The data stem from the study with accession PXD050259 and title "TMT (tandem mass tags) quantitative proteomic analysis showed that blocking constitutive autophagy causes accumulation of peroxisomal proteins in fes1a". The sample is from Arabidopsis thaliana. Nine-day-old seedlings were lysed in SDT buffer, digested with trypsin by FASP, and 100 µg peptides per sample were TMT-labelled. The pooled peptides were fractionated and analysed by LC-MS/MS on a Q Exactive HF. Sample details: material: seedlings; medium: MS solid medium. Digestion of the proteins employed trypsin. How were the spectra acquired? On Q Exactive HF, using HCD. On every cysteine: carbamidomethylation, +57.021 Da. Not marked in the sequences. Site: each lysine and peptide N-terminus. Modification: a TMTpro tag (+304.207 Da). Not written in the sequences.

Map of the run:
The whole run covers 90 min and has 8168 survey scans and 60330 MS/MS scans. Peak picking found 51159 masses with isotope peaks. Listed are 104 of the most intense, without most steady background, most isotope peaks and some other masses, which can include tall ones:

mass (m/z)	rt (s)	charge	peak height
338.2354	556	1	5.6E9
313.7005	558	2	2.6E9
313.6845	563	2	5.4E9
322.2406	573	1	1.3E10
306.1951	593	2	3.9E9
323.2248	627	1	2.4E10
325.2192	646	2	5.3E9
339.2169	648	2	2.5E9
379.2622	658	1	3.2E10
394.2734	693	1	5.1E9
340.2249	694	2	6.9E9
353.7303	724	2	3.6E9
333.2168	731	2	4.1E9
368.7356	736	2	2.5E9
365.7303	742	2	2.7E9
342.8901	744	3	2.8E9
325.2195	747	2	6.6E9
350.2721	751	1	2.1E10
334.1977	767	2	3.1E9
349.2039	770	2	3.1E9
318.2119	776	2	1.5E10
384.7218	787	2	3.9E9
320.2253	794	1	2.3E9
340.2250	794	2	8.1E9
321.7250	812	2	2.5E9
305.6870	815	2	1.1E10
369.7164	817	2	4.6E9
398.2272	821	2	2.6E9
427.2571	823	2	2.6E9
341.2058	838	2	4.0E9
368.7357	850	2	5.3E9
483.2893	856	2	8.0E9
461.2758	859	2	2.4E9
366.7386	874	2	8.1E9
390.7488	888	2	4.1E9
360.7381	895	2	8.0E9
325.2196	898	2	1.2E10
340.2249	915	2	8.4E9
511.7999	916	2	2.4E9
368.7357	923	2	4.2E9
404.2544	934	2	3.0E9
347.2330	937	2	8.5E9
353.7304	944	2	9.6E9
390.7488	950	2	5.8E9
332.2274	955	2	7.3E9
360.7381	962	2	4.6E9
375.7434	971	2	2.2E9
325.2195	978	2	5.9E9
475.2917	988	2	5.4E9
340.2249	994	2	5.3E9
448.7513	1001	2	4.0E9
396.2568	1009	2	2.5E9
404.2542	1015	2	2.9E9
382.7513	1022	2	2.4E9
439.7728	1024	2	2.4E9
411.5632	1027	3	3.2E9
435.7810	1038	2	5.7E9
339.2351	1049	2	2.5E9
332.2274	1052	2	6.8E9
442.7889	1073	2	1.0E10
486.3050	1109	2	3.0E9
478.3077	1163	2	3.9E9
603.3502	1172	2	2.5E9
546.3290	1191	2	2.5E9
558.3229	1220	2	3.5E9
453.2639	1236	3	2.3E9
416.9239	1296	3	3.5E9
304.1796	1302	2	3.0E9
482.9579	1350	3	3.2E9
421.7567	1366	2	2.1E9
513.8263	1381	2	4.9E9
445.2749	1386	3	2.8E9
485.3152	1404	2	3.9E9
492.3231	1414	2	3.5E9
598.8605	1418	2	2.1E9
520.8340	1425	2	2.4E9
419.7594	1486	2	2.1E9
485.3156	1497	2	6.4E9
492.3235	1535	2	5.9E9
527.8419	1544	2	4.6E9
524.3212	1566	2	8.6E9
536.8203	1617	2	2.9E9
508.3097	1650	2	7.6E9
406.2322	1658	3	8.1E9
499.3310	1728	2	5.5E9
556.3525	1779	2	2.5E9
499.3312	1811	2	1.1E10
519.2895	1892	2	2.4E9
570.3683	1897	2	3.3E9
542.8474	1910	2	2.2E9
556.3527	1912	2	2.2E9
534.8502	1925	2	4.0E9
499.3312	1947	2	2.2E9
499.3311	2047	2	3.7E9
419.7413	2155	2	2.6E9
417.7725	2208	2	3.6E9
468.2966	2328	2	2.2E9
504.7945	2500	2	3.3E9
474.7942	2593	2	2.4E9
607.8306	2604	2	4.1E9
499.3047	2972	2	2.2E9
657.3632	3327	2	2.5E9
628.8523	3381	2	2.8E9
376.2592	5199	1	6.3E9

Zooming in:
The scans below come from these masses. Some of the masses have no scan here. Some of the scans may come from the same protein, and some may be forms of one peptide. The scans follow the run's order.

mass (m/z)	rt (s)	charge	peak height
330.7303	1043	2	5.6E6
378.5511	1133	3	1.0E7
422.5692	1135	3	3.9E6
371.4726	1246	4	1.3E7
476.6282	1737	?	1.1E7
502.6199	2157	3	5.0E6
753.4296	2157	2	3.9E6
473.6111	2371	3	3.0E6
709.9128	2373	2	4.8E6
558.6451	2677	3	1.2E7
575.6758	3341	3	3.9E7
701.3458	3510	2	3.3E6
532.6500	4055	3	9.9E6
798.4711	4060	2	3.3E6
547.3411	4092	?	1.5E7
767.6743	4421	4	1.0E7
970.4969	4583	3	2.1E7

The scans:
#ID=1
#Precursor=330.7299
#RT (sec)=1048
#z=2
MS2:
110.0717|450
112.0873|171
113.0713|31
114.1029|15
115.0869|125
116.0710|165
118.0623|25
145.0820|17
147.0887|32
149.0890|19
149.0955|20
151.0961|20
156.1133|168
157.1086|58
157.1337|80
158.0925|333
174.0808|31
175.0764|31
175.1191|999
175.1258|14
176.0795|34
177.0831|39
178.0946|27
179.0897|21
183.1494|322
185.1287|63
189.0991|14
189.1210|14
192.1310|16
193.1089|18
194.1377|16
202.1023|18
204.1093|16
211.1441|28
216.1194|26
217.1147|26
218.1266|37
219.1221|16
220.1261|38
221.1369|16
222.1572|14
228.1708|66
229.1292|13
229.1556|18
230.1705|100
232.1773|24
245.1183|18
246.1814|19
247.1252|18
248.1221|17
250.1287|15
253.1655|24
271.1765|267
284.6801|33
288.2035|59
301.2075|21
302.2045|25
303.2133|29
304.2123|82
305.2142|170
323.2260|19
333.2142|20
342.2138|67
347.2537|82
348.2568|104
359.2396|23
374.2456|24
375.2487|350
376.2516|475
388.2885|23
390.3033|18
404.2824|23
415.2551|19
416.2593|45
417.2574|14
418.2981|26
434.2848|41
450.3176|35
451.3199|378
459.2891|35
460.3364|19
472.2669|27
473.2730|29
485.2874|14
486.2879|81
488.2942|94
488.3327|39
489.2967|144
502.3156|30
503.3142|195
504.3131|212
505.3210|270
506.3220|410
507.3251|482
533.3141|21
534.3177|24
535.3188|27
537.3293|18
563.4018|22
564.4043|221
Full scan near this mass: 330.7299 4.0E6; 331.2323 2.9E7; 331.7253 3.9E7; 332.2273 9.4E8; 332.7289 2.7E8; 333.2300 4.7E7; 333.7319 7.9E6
Candidate peptides: no confident match

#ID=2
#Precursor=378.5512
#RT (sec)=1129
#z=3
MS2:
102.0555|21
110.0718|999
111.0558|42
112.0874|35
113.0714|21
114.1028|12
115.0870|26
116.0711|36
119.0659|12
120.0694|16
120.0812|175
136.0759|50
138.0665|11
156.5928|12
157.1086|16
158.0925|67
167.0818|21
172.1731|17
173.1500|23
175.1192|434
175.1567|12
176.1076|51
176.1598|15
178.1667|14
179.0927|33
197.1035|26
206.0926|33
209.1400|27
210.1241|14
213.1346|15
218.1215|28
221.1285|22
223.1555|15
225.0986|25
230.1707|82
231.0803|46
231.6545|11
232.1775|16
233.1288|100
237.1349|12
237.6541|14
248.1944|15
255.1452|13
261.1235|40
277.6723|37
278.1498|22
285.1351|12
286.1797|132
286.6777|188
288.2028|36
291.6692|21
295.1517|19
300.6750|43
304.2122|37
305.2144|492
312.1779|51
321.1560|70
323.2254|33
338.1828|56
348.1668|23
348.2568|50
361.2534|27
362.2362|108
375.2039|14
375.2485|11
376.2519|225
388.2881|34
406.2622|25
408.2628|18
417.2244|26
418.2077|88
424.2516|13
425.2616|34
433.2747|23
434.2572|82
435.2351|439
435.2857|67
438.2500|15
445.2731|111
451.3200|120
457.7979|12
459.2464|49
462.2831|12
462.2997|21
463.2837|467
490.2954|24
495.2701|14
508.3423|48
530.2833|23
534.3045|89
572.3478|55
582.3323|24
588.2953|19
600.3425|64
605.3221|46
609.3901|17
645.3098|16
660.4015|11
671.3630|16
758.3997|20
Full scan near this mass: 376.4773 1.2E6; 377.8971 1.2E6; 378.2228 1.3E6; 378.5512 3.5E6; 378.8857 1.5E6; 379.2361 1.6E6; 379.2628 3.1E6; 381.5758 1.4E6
Candidate peptides: {"ASHVPYR": 0.99}
From: Kinesin-like protein KIN-7K, chloroplastic (KIN7K, F4J8L3) (or a close relative)
Labelled peaks: 110.07 -> imm H, 112.09 -> imm R-NH3, 136.08 -> imm Y, 157.11 -> y1-H2O, 158.09 -> y1-NH3, 175.12 -> y1, 197.10 -> int SH-CO, 209.14 -> int HV-CO, 218.12 -> y3^2+, 225.10 -> int SH, 233.13 -> int PY-CO, 237.13 -> int HV, 261.12 -> int PY, 291.67 -> b3-H2O^2+, 300.68 -> b3^2+, 305.21 -> whole tag, 321.16 -> y2-NH3, 338.18 -> y2, 348.26 -> a1, 376.25 -> b1, 417.22 -> y3-H2O, 418.21 -> y3-NH3, 435.24 -> y3, 435.29 -> a2, 445.27 -> b2-H2O, 463.28 -> b2, 534.30 -> y4, 572.35 -> a3, 582.33 -> b3-H2O, 600.34 -> b3, 671.36 -> y5, 758.40 -> y6

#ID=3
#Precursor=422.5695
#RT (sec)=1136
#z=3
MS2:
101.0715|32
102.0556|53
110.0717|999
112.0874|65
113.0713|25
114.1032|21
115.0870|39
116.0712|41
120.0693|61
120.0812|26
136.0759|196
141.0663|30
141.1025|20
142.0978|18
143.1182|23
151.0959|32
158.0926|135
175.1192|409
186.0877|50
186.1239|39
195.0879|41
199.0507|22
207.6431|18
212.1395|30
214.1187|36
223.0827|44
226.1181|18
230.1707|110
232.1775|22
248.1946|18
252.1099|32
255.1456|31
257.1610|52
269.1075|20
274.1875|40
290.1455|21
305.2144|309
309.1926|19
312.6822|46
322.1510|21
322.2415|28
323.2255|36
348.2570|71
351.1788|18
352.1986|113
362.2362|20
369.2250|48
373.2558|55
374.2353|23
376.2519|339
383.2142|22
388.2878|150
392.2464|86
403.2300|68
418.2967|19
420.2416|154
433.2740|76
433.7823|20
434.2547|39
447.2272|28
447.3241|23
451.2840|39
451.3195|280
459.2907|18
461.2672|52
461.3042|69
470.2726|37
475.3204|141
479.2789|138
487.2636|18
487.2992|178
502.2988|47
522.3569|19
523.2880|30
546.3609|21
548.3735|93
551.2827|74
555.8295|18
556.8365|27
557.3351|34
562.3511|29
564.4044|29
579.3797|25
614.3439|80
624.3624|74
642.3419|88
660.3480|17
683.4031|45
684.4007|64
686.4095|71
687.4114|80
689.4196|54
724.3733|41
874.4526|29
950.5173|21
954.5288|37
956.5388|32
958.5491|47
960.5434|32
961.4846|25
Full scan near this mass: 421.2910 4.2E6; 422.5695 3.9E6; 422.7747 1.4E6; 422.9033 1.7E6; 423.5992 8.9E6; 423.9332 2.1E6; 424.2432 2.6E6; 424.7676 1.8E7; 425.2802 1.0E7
Candidate peptides: {"SSYHNVVR": 0.99}
From: At1g21000/F9H16_1 (At1g21000, Q93V70)
Labelled peaks: 110.07 -> imm H, 112.09 -> imm R-NH3, 136.08 -> imm Y, 158.09 -> y1-NH3, 175.12 -> y1, 257.16 -> y2-NH3, 274.19 -> y2, 305.21 -> whole tag, 312.68 -> y5^2+, 351.18 -> int HNV, 373.26 -> y3, 392.25 -> b1, 447.23 -> b5^2+, 451.28 -> a2, 461.27 -> b2-H2O, 470.27 -> y4-NH3, 479.28 -> b2, 487.30 -> y4, 614.34 -> a3, 624.36 -> y5, 642.34 -> b3, 874.45 -> y7

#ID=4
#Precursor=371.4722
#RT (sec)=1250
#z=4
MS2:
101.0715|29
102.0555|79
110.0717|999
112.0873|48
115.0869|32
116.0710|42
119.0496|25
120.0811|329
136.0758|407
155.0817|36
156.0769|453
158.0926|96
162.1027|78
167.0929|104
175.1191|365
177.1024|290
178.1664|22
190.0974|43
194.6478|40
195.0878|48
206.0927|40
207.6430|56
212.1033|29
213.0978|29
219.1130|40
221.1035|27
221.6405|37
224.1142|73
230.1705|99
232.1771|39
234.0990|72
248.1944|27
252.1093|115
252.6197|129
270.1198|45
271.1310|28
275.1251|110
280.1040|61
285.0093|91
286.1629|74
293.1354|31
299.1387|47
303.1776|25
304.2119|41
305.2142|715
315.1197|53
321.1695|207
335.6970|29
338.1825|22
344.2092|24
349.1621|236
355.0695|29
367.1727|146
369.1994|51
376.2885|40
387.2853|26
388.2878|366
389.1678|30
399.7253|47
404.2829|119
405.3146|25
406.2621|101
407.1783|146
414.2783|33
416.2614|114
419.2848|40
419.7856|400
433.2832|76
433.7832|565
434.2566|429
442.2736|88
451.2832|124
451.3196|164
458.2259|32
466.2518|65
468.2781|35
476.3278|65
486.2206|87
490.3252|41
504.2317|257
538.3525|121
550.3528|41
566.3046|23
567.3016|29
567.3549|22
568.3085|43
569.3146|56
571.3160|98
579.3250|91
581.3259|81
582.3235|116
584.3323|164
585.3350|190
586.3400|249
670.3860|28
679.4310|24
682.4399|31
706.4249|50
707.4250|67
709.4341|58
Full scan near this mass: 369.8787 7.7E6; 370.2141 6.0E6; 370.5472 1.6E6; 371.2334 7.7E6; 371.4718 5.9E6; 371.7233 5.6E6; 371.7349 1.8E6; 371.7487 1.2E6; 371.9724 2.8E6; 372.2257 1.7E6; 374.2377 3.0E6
Candidate peptides: {"EKLPGGHH": 0.99}
From: Dehydrin Xero 1 (XERO1, P25863) (or a close relative)
Labelled peaks: 102.06 -> imm E, 110.07 -> imm H, 156.08 -> y1, 212.10 -> int PGG, 252.11 -> int GGH, 252.62 -> y5^2+, 275.13 -> y2-H2O, 293.14 -> y2, 305.21 -> whole tag, 349.16 -> int PGGH, 389.17 -> y4-H2O, 406.26 -> a1, 407.18 -> y4, 433.78 -> b2^2+, 434.26 -> b1, 490.33 -> b3^2+, 504.23 -> y5

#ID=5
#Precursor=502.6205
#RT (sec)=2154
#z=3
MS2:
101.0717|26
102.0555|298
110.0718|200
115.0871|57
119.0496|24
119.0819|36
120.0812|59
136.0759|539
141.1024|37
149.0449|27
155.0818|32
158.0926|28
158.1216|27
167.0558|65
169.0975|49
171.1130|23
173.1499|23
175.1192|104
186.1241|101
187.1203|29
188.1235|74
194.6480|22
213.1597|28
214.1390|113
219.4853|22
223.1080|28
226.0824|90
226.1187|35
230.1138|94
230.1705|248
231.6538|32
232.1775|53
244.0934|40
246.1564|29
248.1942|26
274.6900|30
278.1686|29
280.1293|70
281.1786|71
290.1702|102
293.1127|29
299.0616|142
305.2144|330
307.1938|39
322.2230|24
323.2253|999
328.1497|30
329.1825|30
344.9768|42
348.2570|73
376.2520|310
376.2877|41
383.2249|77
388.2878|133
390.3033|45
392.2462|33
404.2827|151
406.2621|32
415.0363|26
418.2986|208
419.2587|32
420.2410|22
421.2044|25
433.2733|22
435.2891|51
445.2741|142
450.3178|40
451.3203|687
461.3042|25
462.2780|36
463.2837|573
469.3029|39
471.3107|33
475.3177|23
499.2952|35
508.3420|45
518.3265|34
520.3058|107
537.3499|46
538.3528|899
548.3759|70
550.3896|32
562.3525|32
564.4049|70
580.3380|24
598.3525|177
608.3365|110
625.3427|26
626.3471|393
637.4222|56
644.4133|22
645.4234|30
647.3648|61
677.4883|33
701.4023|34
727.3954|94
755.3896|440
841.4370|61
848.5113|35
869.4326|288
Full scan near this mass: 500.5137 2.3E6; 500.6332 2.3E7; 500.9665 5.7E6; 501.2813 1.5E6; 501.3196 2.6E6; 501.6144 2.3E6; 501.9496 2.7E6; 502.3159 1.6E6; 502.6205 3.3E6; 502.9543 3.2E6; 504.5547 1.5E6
Candidate peptides: {"ASYENVSK": 0.99}
From: Rac-like GTP-binding protein ARAC6 (ARAC6, Q9SBJ6) (or a close relative)
Labelled peaks: 102.06 -> imm E, 136.08 -> imm Y, 226.08 -> int EN-H2O, 244.09 -> int EN, 293.11 -> int YE, 305.21 -> whole tag, 348.26 -> a1, 376.25 -> b1, 435.29 -> a2, 445.27 -> b2-H2O, 451.32 -> y1, 463.28 -> b2, 538.35 -> y2, 598.35 -> a3, 608.34 -> b3-H2O, 626.35 -> b3, 637.42 -> y3, 727.40 -> a4, 755.39 -> b4, 841.44 -> a5, 869.43 -> b5

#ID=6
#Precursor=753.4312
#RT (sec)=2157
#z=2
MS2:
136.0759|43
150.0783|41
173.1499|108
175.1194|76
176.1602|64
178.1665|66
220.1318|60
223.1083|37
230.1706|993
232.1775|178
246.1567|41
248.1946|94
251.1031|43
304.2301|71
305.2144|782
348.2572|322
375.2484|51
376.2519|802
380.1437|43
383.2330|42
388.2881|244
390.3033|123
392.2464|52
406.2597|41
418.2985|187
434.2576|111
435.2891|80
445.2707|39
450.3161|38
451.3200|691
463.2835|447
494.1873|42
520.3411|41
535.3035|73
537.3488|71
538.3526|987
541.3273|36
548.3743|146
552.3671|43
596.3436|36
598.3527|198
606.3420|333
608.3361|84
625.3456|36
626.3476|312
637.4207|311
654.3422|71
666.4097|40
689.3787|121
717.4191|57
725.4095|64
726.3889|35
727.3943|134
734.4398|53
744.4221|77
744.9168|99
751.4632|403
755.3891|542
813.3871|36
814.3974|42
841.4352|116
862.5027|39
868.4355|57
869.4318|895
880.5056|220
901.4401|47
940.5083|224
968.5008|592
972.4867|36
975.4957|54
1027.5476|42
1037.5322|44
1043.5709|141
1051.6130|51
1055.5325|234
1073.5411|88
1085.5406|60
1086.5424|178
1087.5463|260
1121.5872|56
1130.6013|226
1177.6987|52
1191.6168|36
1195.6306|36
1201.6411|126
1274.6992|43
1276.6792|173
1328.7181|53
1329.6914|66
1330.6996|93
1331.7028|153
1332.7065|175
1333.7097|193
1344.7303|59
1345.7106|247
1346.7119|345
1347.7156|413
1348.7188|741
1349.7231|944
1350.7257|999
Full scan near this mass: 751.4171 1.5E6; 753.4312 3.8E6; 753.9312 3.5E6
The same neutral mass as scan 5, in a different charge state and at about the same time. Shared peaks include scan 5's b1, b2, b3, b4, b5, y1, y2 and y3.
Candidate peptides: {"ASYENVSK": 0.90}
From: Rac-like GTP-binding protein ARAC6 (ARAC6, Q9SBJ6) (or a close relative)
Labelled peaks: 136.08 -> imm Y, 223.11 -> int SY-CO, 251.10 -> int SY, 305.21 -> whole tag, 348.26 -> a1, 376.25 -> b1, 380.14 -> int SYE, 435.29 -> a2, 445.27 -> b2-H2O, 451.32 -> y1, 463.28 -> b2, 494.19 -> int SYEN, 520.34 -> y2-H2O, 538.35 -> y2, 598.35 -> a3, 608.34 -> b3-H2O, 626.35 -> b3, 637.42 -> y3, 727.39 -> a4, 734.44 -> y4-NH3, 744.42 -> prec-H2O^2+, 744.92 -> prec-NH3^2+, 751.46 -> y4, 755.39 -> b4, 841.44 -> a5, 862.50 -> y5-H2O, 869.43 -> b5, 880.51 -> y5, 940.51 -> a6, 968.50 -> b6, 1043.57 -> y6, 1055.53 -> b7, 1130.60 -> y7

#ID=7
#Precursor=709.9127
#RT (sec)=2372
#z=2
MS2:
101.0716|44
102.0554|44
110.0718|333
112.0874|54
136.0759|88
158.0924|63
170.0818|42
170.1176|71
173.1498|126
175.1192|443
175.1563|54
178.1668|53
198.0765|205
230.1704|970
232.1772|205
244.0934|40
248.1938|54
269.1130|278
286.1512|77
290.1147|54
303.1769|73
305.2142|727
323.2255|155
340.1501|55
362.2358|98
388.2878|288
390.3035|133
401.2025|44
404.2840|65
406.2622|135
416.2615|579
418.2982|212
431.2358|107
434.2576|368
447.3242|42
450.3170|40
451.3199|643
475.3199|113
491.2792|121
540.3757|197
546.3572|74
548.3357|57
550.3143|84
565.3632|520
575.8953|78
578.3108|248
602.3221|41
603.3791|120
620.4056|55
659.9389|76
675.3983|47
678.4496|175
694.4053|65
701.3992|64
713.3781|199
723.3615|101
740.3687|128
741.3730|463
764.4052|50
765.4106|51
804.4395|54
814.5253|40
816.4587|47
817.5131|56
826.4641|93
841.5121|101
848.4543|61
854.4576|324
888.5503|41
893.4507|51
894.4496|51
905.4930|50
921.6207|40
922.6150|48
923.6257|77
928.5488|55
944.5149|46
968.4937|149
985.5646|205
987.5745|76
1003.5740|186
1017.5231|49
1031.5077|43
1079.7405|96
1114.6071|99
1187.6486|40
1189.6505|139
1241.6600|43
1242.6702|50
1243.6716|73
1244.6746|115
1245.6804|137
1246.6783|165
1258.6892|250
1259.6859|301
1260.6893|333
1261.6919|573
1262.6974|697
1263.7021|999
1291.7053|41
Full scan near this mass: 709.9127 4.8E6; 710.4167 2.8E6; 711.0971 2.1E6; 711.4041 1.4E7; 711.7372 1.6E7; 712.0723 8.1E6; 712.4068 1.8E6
Candidate peptides: {"EGSYINK": 0.99}
From: Kinesin-like protein KIN-7K, chloroplastic (KIN7K, F4J8L3) (or a close relative)
Labelled peaks: 102.06 -> imm E, 136.08 -> imm Y, 305.21 -> whole tag, 406.26 -> a1, 434.26 -> b1, 451.32 -> y1, 491.28 -> b2, 548.34 -> y2-NH3, 550.31 -> a3, 565.36 -> y2, 578.31 -> b3, 678.45 -> y3, 701.40 -> prec-NH3^2+, 713.38 -> a4, 723.36 -> b4-H2O, 741.37 -> b4, 826.46 -> a5, 841.51 -> y4, 854.46 -> b5, 928.55 -> y5, 968.49 -> b6, 985.56 -> y6

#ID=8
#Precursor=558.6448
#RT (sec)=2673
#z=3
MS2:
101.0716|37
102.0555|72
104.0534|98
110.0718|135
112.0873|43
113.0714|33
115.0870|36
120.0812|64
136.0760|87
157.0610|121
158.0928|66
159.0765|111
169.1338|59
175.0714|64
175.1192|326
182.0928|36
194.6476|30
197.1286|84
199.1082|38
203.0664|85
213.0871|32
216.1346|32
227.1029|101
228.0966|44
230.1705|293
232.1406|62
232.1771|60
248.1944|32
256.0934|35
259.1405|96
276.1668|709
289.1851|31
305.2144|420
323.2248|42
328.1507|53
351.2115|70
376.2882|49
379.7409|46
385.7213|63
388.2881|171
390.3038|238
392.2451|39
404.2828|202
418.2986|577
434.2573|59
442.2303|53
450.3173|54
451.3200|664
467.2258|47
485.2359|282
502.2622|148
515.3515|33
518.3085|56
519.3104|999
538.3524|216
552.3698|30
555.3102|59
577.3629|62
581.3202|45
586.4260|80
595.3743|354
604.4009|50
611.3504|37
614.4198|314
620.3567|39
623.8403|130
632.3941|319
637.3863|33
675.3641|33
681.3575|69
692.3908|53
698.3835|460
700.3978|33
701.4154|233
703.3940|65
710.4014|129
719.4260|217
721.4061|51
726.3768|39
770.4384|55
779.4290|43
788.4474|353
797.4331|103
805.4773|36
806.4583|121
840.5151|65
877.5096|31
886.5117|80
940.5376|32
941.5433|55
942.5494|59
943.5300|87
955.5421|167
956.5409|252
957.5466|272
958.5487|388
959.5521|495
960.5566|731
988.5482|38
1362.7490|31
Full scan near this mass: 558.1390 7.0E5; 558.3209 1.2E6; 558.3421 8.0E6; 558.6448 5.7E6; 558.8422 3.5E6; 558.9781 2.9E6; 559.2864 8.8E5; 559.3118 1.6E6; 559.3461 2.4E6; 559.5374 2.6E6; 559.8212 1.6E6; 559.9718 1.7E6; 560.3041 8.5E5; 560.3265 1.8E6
Candidate peptides: {"VDLSSASDGSK": 0.99}
From: FAD/NAD(P)-binding domain-containing protein (At3g44190, A0A654FCJ9)
Labelled peaks: 289.19 -> y3-H2O^2+, 305.21 -> whole tag, 376.29 -> a1, 404.28 -> b1, 451.32 -> y1, 519.31 -> b2, 538.35 -> y2, 577.36 -> y3-H2O, 595.37 -> y3, 604.40 -> a3, 632.39 -> b3, 692.39 -> y4-H2O, 701.42 -> b4-H2O, 710.40 -> y4, 719.43 -> b4, 779.43 -> y5-H2O, 788.45 -> b5-H2O, 797.43 -> y5, 806.46 -> b5

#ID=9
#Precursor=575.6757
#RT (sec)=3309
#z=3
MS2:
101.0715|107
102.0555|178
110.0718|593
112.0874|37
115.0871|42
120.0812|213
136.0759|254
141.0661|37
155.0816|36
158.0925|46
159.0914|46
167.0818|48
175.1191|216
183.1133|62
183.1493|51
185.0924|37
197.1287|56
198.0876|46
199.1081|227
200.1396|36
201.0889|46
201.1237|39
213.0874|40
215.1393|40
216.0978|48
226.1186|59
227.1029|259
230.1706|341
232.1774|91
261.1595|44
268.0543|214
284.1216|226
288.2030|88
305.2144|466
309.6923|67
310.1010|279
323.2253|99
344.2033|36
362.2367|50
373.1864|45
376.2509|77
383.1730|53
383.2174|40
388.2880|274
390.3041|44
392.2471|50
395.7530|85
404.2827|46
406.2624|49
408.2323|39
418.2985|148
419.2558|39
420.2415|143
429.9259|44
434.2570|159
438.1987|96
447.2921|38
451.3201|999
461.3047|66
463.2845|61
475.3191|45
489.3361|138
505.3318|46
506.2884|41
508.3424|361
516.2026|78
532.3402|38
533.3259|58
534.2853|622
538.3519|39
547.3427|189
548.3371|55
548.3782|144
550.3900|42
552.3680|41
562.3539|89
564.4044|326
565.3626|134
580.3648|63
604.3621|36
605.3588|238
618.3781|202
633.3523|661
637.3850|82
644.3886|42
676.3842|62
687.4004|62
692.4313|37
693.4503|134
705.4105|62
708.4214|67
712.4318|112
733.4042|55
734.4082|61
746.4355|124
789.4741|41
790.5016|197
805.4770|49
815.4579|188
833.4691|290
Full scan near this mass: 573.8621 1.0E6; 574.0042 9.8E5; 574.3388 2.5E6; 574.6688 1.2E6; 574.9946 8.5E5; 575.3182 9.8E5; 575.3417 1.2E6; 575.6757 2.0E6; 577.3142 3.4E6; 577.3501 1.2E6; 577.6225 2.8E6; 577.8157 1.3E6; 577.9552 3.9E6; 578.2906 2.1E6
Candidate peptides: {"ELASQIAAEGK": 0.98}
From: Probable DEAD-box ATP-dependent RNA helicase 48 (RH48, Q9C8S9) (or a close relative)
Labelled peaks: 101.07 -> imm Q, 102.06 -> imm E, 305.21 -> whole tag, 406.26 -> a1, 434.26 -> b1, 451.32 -> y1, 508.34 -> y2, 547.34 -> b2, 618.38 -> b3, 637.39 -> y3, 687.40 -> b4-H2O, 705.41 -> b4, 708.42 -> y4, 805.48 -> a5, 815.46 -> b5-H2O, 833.47 -> b5
Further peaks fit a co-eluting peptide: DNVISTPEIK [z=3] - 534.29 -> b2, 564.40 -> y2, 633.35 -> b3, 693.45 -> y3, 746.44 -> b4, 790.50 -> y4

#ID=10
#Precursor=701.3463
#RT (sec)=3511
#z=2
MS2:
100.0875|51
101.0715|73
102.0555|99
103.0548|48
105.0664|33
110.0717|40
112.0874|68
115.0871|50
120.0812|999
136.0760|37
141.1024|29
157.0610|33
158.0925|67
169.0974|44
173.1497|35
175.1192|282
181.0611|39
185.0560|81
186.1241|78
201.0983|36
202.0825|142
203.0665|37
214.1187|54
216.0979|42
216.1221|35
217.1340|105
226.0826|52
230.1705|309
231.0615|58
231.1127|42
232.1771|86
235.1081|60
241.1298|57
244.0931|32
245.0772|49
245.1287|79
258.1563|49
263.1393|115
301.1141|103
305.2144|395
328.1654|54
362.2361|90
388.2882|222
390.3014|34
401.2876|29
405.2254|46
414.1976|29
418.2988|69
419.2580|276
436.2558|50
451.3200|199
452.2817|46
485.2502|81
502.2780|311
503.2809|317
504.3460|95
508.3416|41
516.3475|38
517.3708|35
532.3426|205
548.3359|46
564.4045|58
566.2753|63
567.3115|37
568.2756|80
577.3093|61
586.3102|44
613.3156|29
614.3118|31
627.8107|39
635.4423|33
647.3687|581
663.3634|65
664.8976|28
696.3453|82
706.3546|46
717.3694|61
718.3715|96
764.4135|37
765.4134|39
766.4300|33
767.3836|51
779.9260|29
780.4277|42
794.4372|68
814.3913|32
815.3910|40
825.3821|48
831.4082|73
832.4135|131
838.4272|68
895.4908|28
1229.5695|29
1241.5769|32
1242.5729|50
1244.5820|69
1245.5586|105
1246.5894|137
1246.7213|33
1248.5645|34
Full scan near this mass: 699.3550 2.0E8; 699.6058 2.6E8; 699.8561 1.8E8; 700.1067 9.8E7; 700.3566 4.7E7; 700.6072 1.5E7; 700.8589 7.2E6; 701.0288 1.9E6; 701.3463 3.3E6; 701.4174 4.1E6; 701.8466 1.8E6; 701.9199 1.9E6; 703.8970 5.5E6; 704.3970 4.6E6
Candidate peptides: {"MMEEASRPF": 0.90}
From: Probable inactive shikimate kinase like 1, chloroplastic (SKL1, Q9LW20)
Labelled peaks: 102.06 -> imm E, 112.09 -> imm R-NH3, 120.08 -> imm F, 245.13 -> y4-NH3^2+, 263.14 -> y2, 305.21 -> whole tag, 436.26 -> b1, 577.31 -> y5, 696.35 -> b3, 706.35 -> y6, 825.38 -> b4

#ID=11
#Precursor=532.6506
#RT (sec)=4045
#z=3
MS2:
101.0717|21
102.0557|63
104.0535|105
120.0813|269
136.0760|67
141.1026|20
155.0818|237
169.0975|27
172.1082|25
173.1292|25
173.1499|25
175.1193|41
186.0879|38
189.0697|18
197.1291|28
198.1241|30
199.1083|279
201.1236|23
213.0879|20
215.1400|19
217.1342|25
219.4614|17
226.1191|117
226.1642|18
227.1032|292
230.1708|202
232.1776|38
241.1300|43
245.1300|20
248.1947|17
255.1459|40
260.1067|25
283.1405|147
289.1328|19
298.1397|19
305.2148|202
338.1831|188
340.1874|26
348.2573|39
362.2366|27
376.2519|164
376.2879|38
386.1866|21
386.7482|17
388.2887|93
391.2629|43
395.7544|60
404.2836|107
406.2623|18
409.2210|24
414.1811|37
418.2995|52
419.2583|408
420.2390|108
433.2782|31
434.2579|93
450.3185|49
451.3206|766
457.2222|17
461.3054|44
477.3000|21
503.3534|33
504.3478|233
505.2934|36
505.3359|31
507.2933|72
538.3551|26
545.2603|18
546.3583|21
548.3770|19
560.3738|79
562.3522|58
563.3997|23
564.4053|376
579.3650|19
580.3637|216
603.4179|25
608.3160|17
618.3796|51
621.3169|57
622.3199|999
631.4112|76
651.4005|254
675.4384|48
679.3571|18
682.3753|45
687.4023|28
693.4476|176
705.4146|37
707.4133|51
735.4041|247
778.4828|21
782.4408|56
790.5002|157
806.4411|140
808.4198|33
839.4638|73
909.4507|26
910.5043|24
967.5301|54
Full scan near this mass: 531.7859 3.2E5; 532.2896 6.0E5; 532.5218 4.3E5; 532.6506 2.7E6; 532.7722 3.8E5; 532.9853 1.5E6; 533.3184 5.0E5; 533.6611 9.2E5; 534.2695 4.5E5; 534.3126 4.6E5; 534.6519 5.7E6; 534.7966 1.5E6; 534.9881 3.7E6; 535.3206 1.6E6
Candidate peptides: {"AMDIAPELK": 0.99}
From: Probable inactive shikimate kinase like 1, chloroplastic (SKL1, Q9LW20)
Labelled peaks: 102.06 -> imm E, 104.05 -> imm M, 226.16 -> y1^2+, 298.14 -> int APE, 305.21 -> whole tag, 340.19 -> int PEL, 348.26 -> a1, 376.25 -> b1, 386.75 -> y4-H2O^2+, 395.75 -> y4^2+, 451.32 -> y1, 507.29 -> b2, 564.41 -> y2, 622.32 -> b3, 675.44 -> y3-H2O, 693.45 -> y3, 707.41 -> a4, 735.40 -> b4, 790.50 -> y4, 806.44 -> b5

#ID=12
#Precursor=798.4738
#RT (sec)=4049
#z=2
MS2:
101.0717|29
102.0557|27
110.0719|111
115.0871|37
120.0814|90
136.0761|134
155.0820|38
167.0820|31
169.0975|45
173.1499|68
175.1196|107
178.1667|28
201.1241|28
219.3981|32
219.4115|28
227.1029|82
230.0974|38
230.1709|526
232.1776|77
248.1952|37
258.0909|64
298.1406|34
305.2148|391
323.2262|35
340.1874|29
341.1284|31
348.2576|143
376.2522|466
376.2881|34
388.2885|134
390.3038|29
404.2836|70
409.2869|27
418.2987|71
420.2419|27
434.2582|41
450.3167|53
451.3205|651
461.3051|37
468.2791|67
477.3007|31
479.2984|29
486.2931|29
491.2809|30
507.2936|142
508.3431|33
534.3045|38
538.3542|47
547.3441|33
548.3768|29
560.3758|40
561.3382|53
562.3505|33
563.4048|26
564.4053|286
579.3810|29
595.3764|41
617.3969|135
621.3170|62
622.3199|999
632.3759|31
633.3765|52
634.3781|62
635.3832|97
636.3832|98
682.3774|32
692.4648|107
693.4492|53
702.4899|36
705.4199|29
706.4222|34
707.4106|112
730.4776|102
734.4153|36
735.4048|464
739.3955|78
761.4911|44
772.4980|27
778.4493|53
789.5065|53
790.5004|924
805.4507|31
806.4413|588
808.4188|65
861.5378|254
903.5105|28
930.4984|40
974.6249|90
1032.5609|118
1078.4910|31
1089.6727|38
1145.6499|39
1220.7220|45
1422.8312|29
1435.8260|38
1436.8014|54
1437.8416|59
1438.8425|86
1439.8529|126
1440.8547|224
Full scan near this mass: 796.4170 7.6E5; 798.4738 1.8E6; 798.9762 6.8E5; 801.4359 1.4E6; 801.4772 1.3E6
The same neutral mass as scan 11, in a different charge state and at about the same time. Recurring here: that scan's b2, b3, b4, b5, y1, y2, y3 and y4.
Candidate peptides: {"AMDIAPELK": 0.99}
From: Probable inactive shikimate kinase like 1, chloroplastic (SKL1, Q9LW20)
Labelled peaks: 102.06 -> imm E, 169.10 -> int AP, 227.10 -> int PE, 298.14 -> int APE, 305.21 -> whole tag, 340.19 -> int PEL, 348.26 -> a1, 376.25 -> b1, 451.32 -> y1, 479.30 -> a2, 507.29 -> b2, 564.41 -> y2, 622.32 -> b3, 693.45 -> y3, 707.41 -> a4, 735.40 -> b4, 778.45 -> a5, 790.50 -> y4, 806.44 -> b5, 861.54 -> y5, 974.62 -> y6

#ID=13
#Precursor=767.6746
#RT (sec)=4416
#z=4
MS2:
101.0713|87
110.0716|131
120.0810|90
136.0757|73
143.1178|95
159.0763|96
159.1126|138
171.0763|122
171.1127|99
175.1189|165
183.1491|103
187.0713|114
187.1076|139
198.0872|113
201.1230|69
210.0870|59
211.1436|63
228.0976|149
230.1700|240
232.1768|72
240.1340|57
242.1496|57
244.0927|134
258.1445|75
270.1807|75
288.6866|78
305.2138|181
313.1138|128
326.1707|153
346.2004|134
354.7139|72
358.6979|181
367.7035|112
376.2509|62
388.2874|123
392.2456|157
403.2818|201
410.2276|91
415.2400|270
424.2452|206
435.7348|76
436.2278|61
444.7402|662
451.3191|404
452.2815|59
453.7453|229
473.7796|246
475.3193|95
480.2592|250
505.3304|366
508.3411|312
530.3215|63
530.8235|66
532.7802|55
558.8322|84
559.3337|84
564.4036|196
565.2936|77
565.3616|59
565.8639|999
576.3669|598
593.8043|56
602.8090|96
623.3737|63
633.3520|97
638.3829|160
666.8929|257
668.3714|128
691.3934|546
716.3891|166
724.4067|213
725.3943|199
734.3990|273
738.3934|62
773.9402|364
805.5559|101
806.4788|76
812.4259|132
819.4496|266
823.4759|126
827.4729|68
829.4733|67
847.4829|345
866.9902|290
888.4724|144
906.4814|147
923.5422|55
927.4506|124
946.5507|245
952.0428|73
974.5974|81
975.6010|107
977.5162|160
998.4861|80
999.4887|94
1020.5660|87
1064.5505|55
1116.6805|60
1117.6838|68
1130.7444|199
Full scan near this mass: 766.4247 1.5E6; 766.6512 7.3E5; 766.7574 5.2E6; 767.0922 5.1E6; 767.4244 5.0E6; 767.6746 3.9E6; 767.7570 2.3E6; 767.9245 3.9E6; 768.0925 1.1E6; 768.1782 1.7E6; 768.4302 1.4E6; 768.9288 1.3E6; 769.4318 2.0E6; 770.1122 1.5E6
Candidate peptides: {"SLADQSASTGISVVDSDPIDVVKR": 0.99}
From: Probable inactive shikimate kinase like 1, chloroplastic (SKL1, Q9LW20)
Labelled peaks: 101.07 -> imm Q, 175.12 -> y1, 240.13 -> int GIS-H2O, 258.14 -> int GIS, 305.21 -> whole tag, 326.17 -> int DPI, 392.25 -> b1, 403.28 -> y4^2+, 452.28 -> y5-NH3^2+, 505.33 -> b2, 565.86 -> y7^2+, 576.37 -> b3, 623.37 -> y8^2+, 666.89 -> y9^2+, 691.39 -> b4, 724.41 -> y10^2+, 773.94 -> y11^2+, 805.56 -> y4, 819.45 -> b5, 823.48 -> y12^2+, 866.99 -> y13^2+, 888.47 -> b6-H2O, 906.48 -> b6, 952.04 -> y15^2+, 977.52 -> b7, 1064.55 -> b8

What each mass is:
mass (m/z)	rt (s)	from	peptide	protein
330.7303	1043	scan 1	unassigned	-
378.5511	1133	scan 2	ASHVPYR	KIN7K (or a close relative)
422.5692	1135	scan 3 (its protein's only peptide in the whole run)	SSYHNVVR	At1g21000/F9H16_1 (Q93V70) (rests on one peptide)
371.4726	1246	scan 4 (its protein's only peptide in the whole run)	EKLPGGHH	XERO1 (or a close relative) (rests on one peptide)
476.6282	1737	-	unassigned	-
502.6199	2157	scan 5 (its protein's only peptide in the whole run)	ASYENVSK	ARAC6 (or a close relative) (rests on one peptide)
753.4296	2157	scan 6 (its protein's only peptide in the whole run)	ASYENVSK	ARAC6 (or a close relative) (rests on one peptide)
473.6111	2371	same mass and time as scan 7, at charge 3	EGSYINK	KIN7K (or a close relative)
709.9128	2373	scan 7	EGSYINK	KIN7K (or a close relative)
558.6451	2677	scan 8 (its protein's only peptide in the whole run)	VDLSSASDGSK	FAD/NAD(P)-binding domain-containing protein (A0A654FCJ9) (rests on one peptide)
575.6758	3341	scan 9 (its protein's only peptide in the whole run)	ELASQIAAEGK	RH48 (or a close relative) (rests on one peptide)
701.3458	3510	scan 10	MMEEASRPF	SKL1
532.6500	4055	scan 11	AMDIAPELK	SKL1
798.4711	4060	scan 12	AMDIAPELK	SKL1
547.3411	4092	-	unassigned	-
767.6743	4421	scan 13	SLADQSASTGISVVDSDPIDVVKR	SKL1
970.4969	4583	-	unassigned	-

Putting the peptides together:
- Scans 2 and 7: 2 peptides of Kinesin-like protein KIN-7K, chloroplastic (KIN7K, F4J8L3). These scans cover residues 312-318 and 335-341 of its 965 residues. Each could also come from a close relative.
- Scans 10, 11, 12 and 13: 3 peptides of Probable inactive shikimate kinase like 1, chloroplastic (SKL1, Q9LW20). These scans cover residues 55-78, 80-88 and 272-280 of its 280 residues.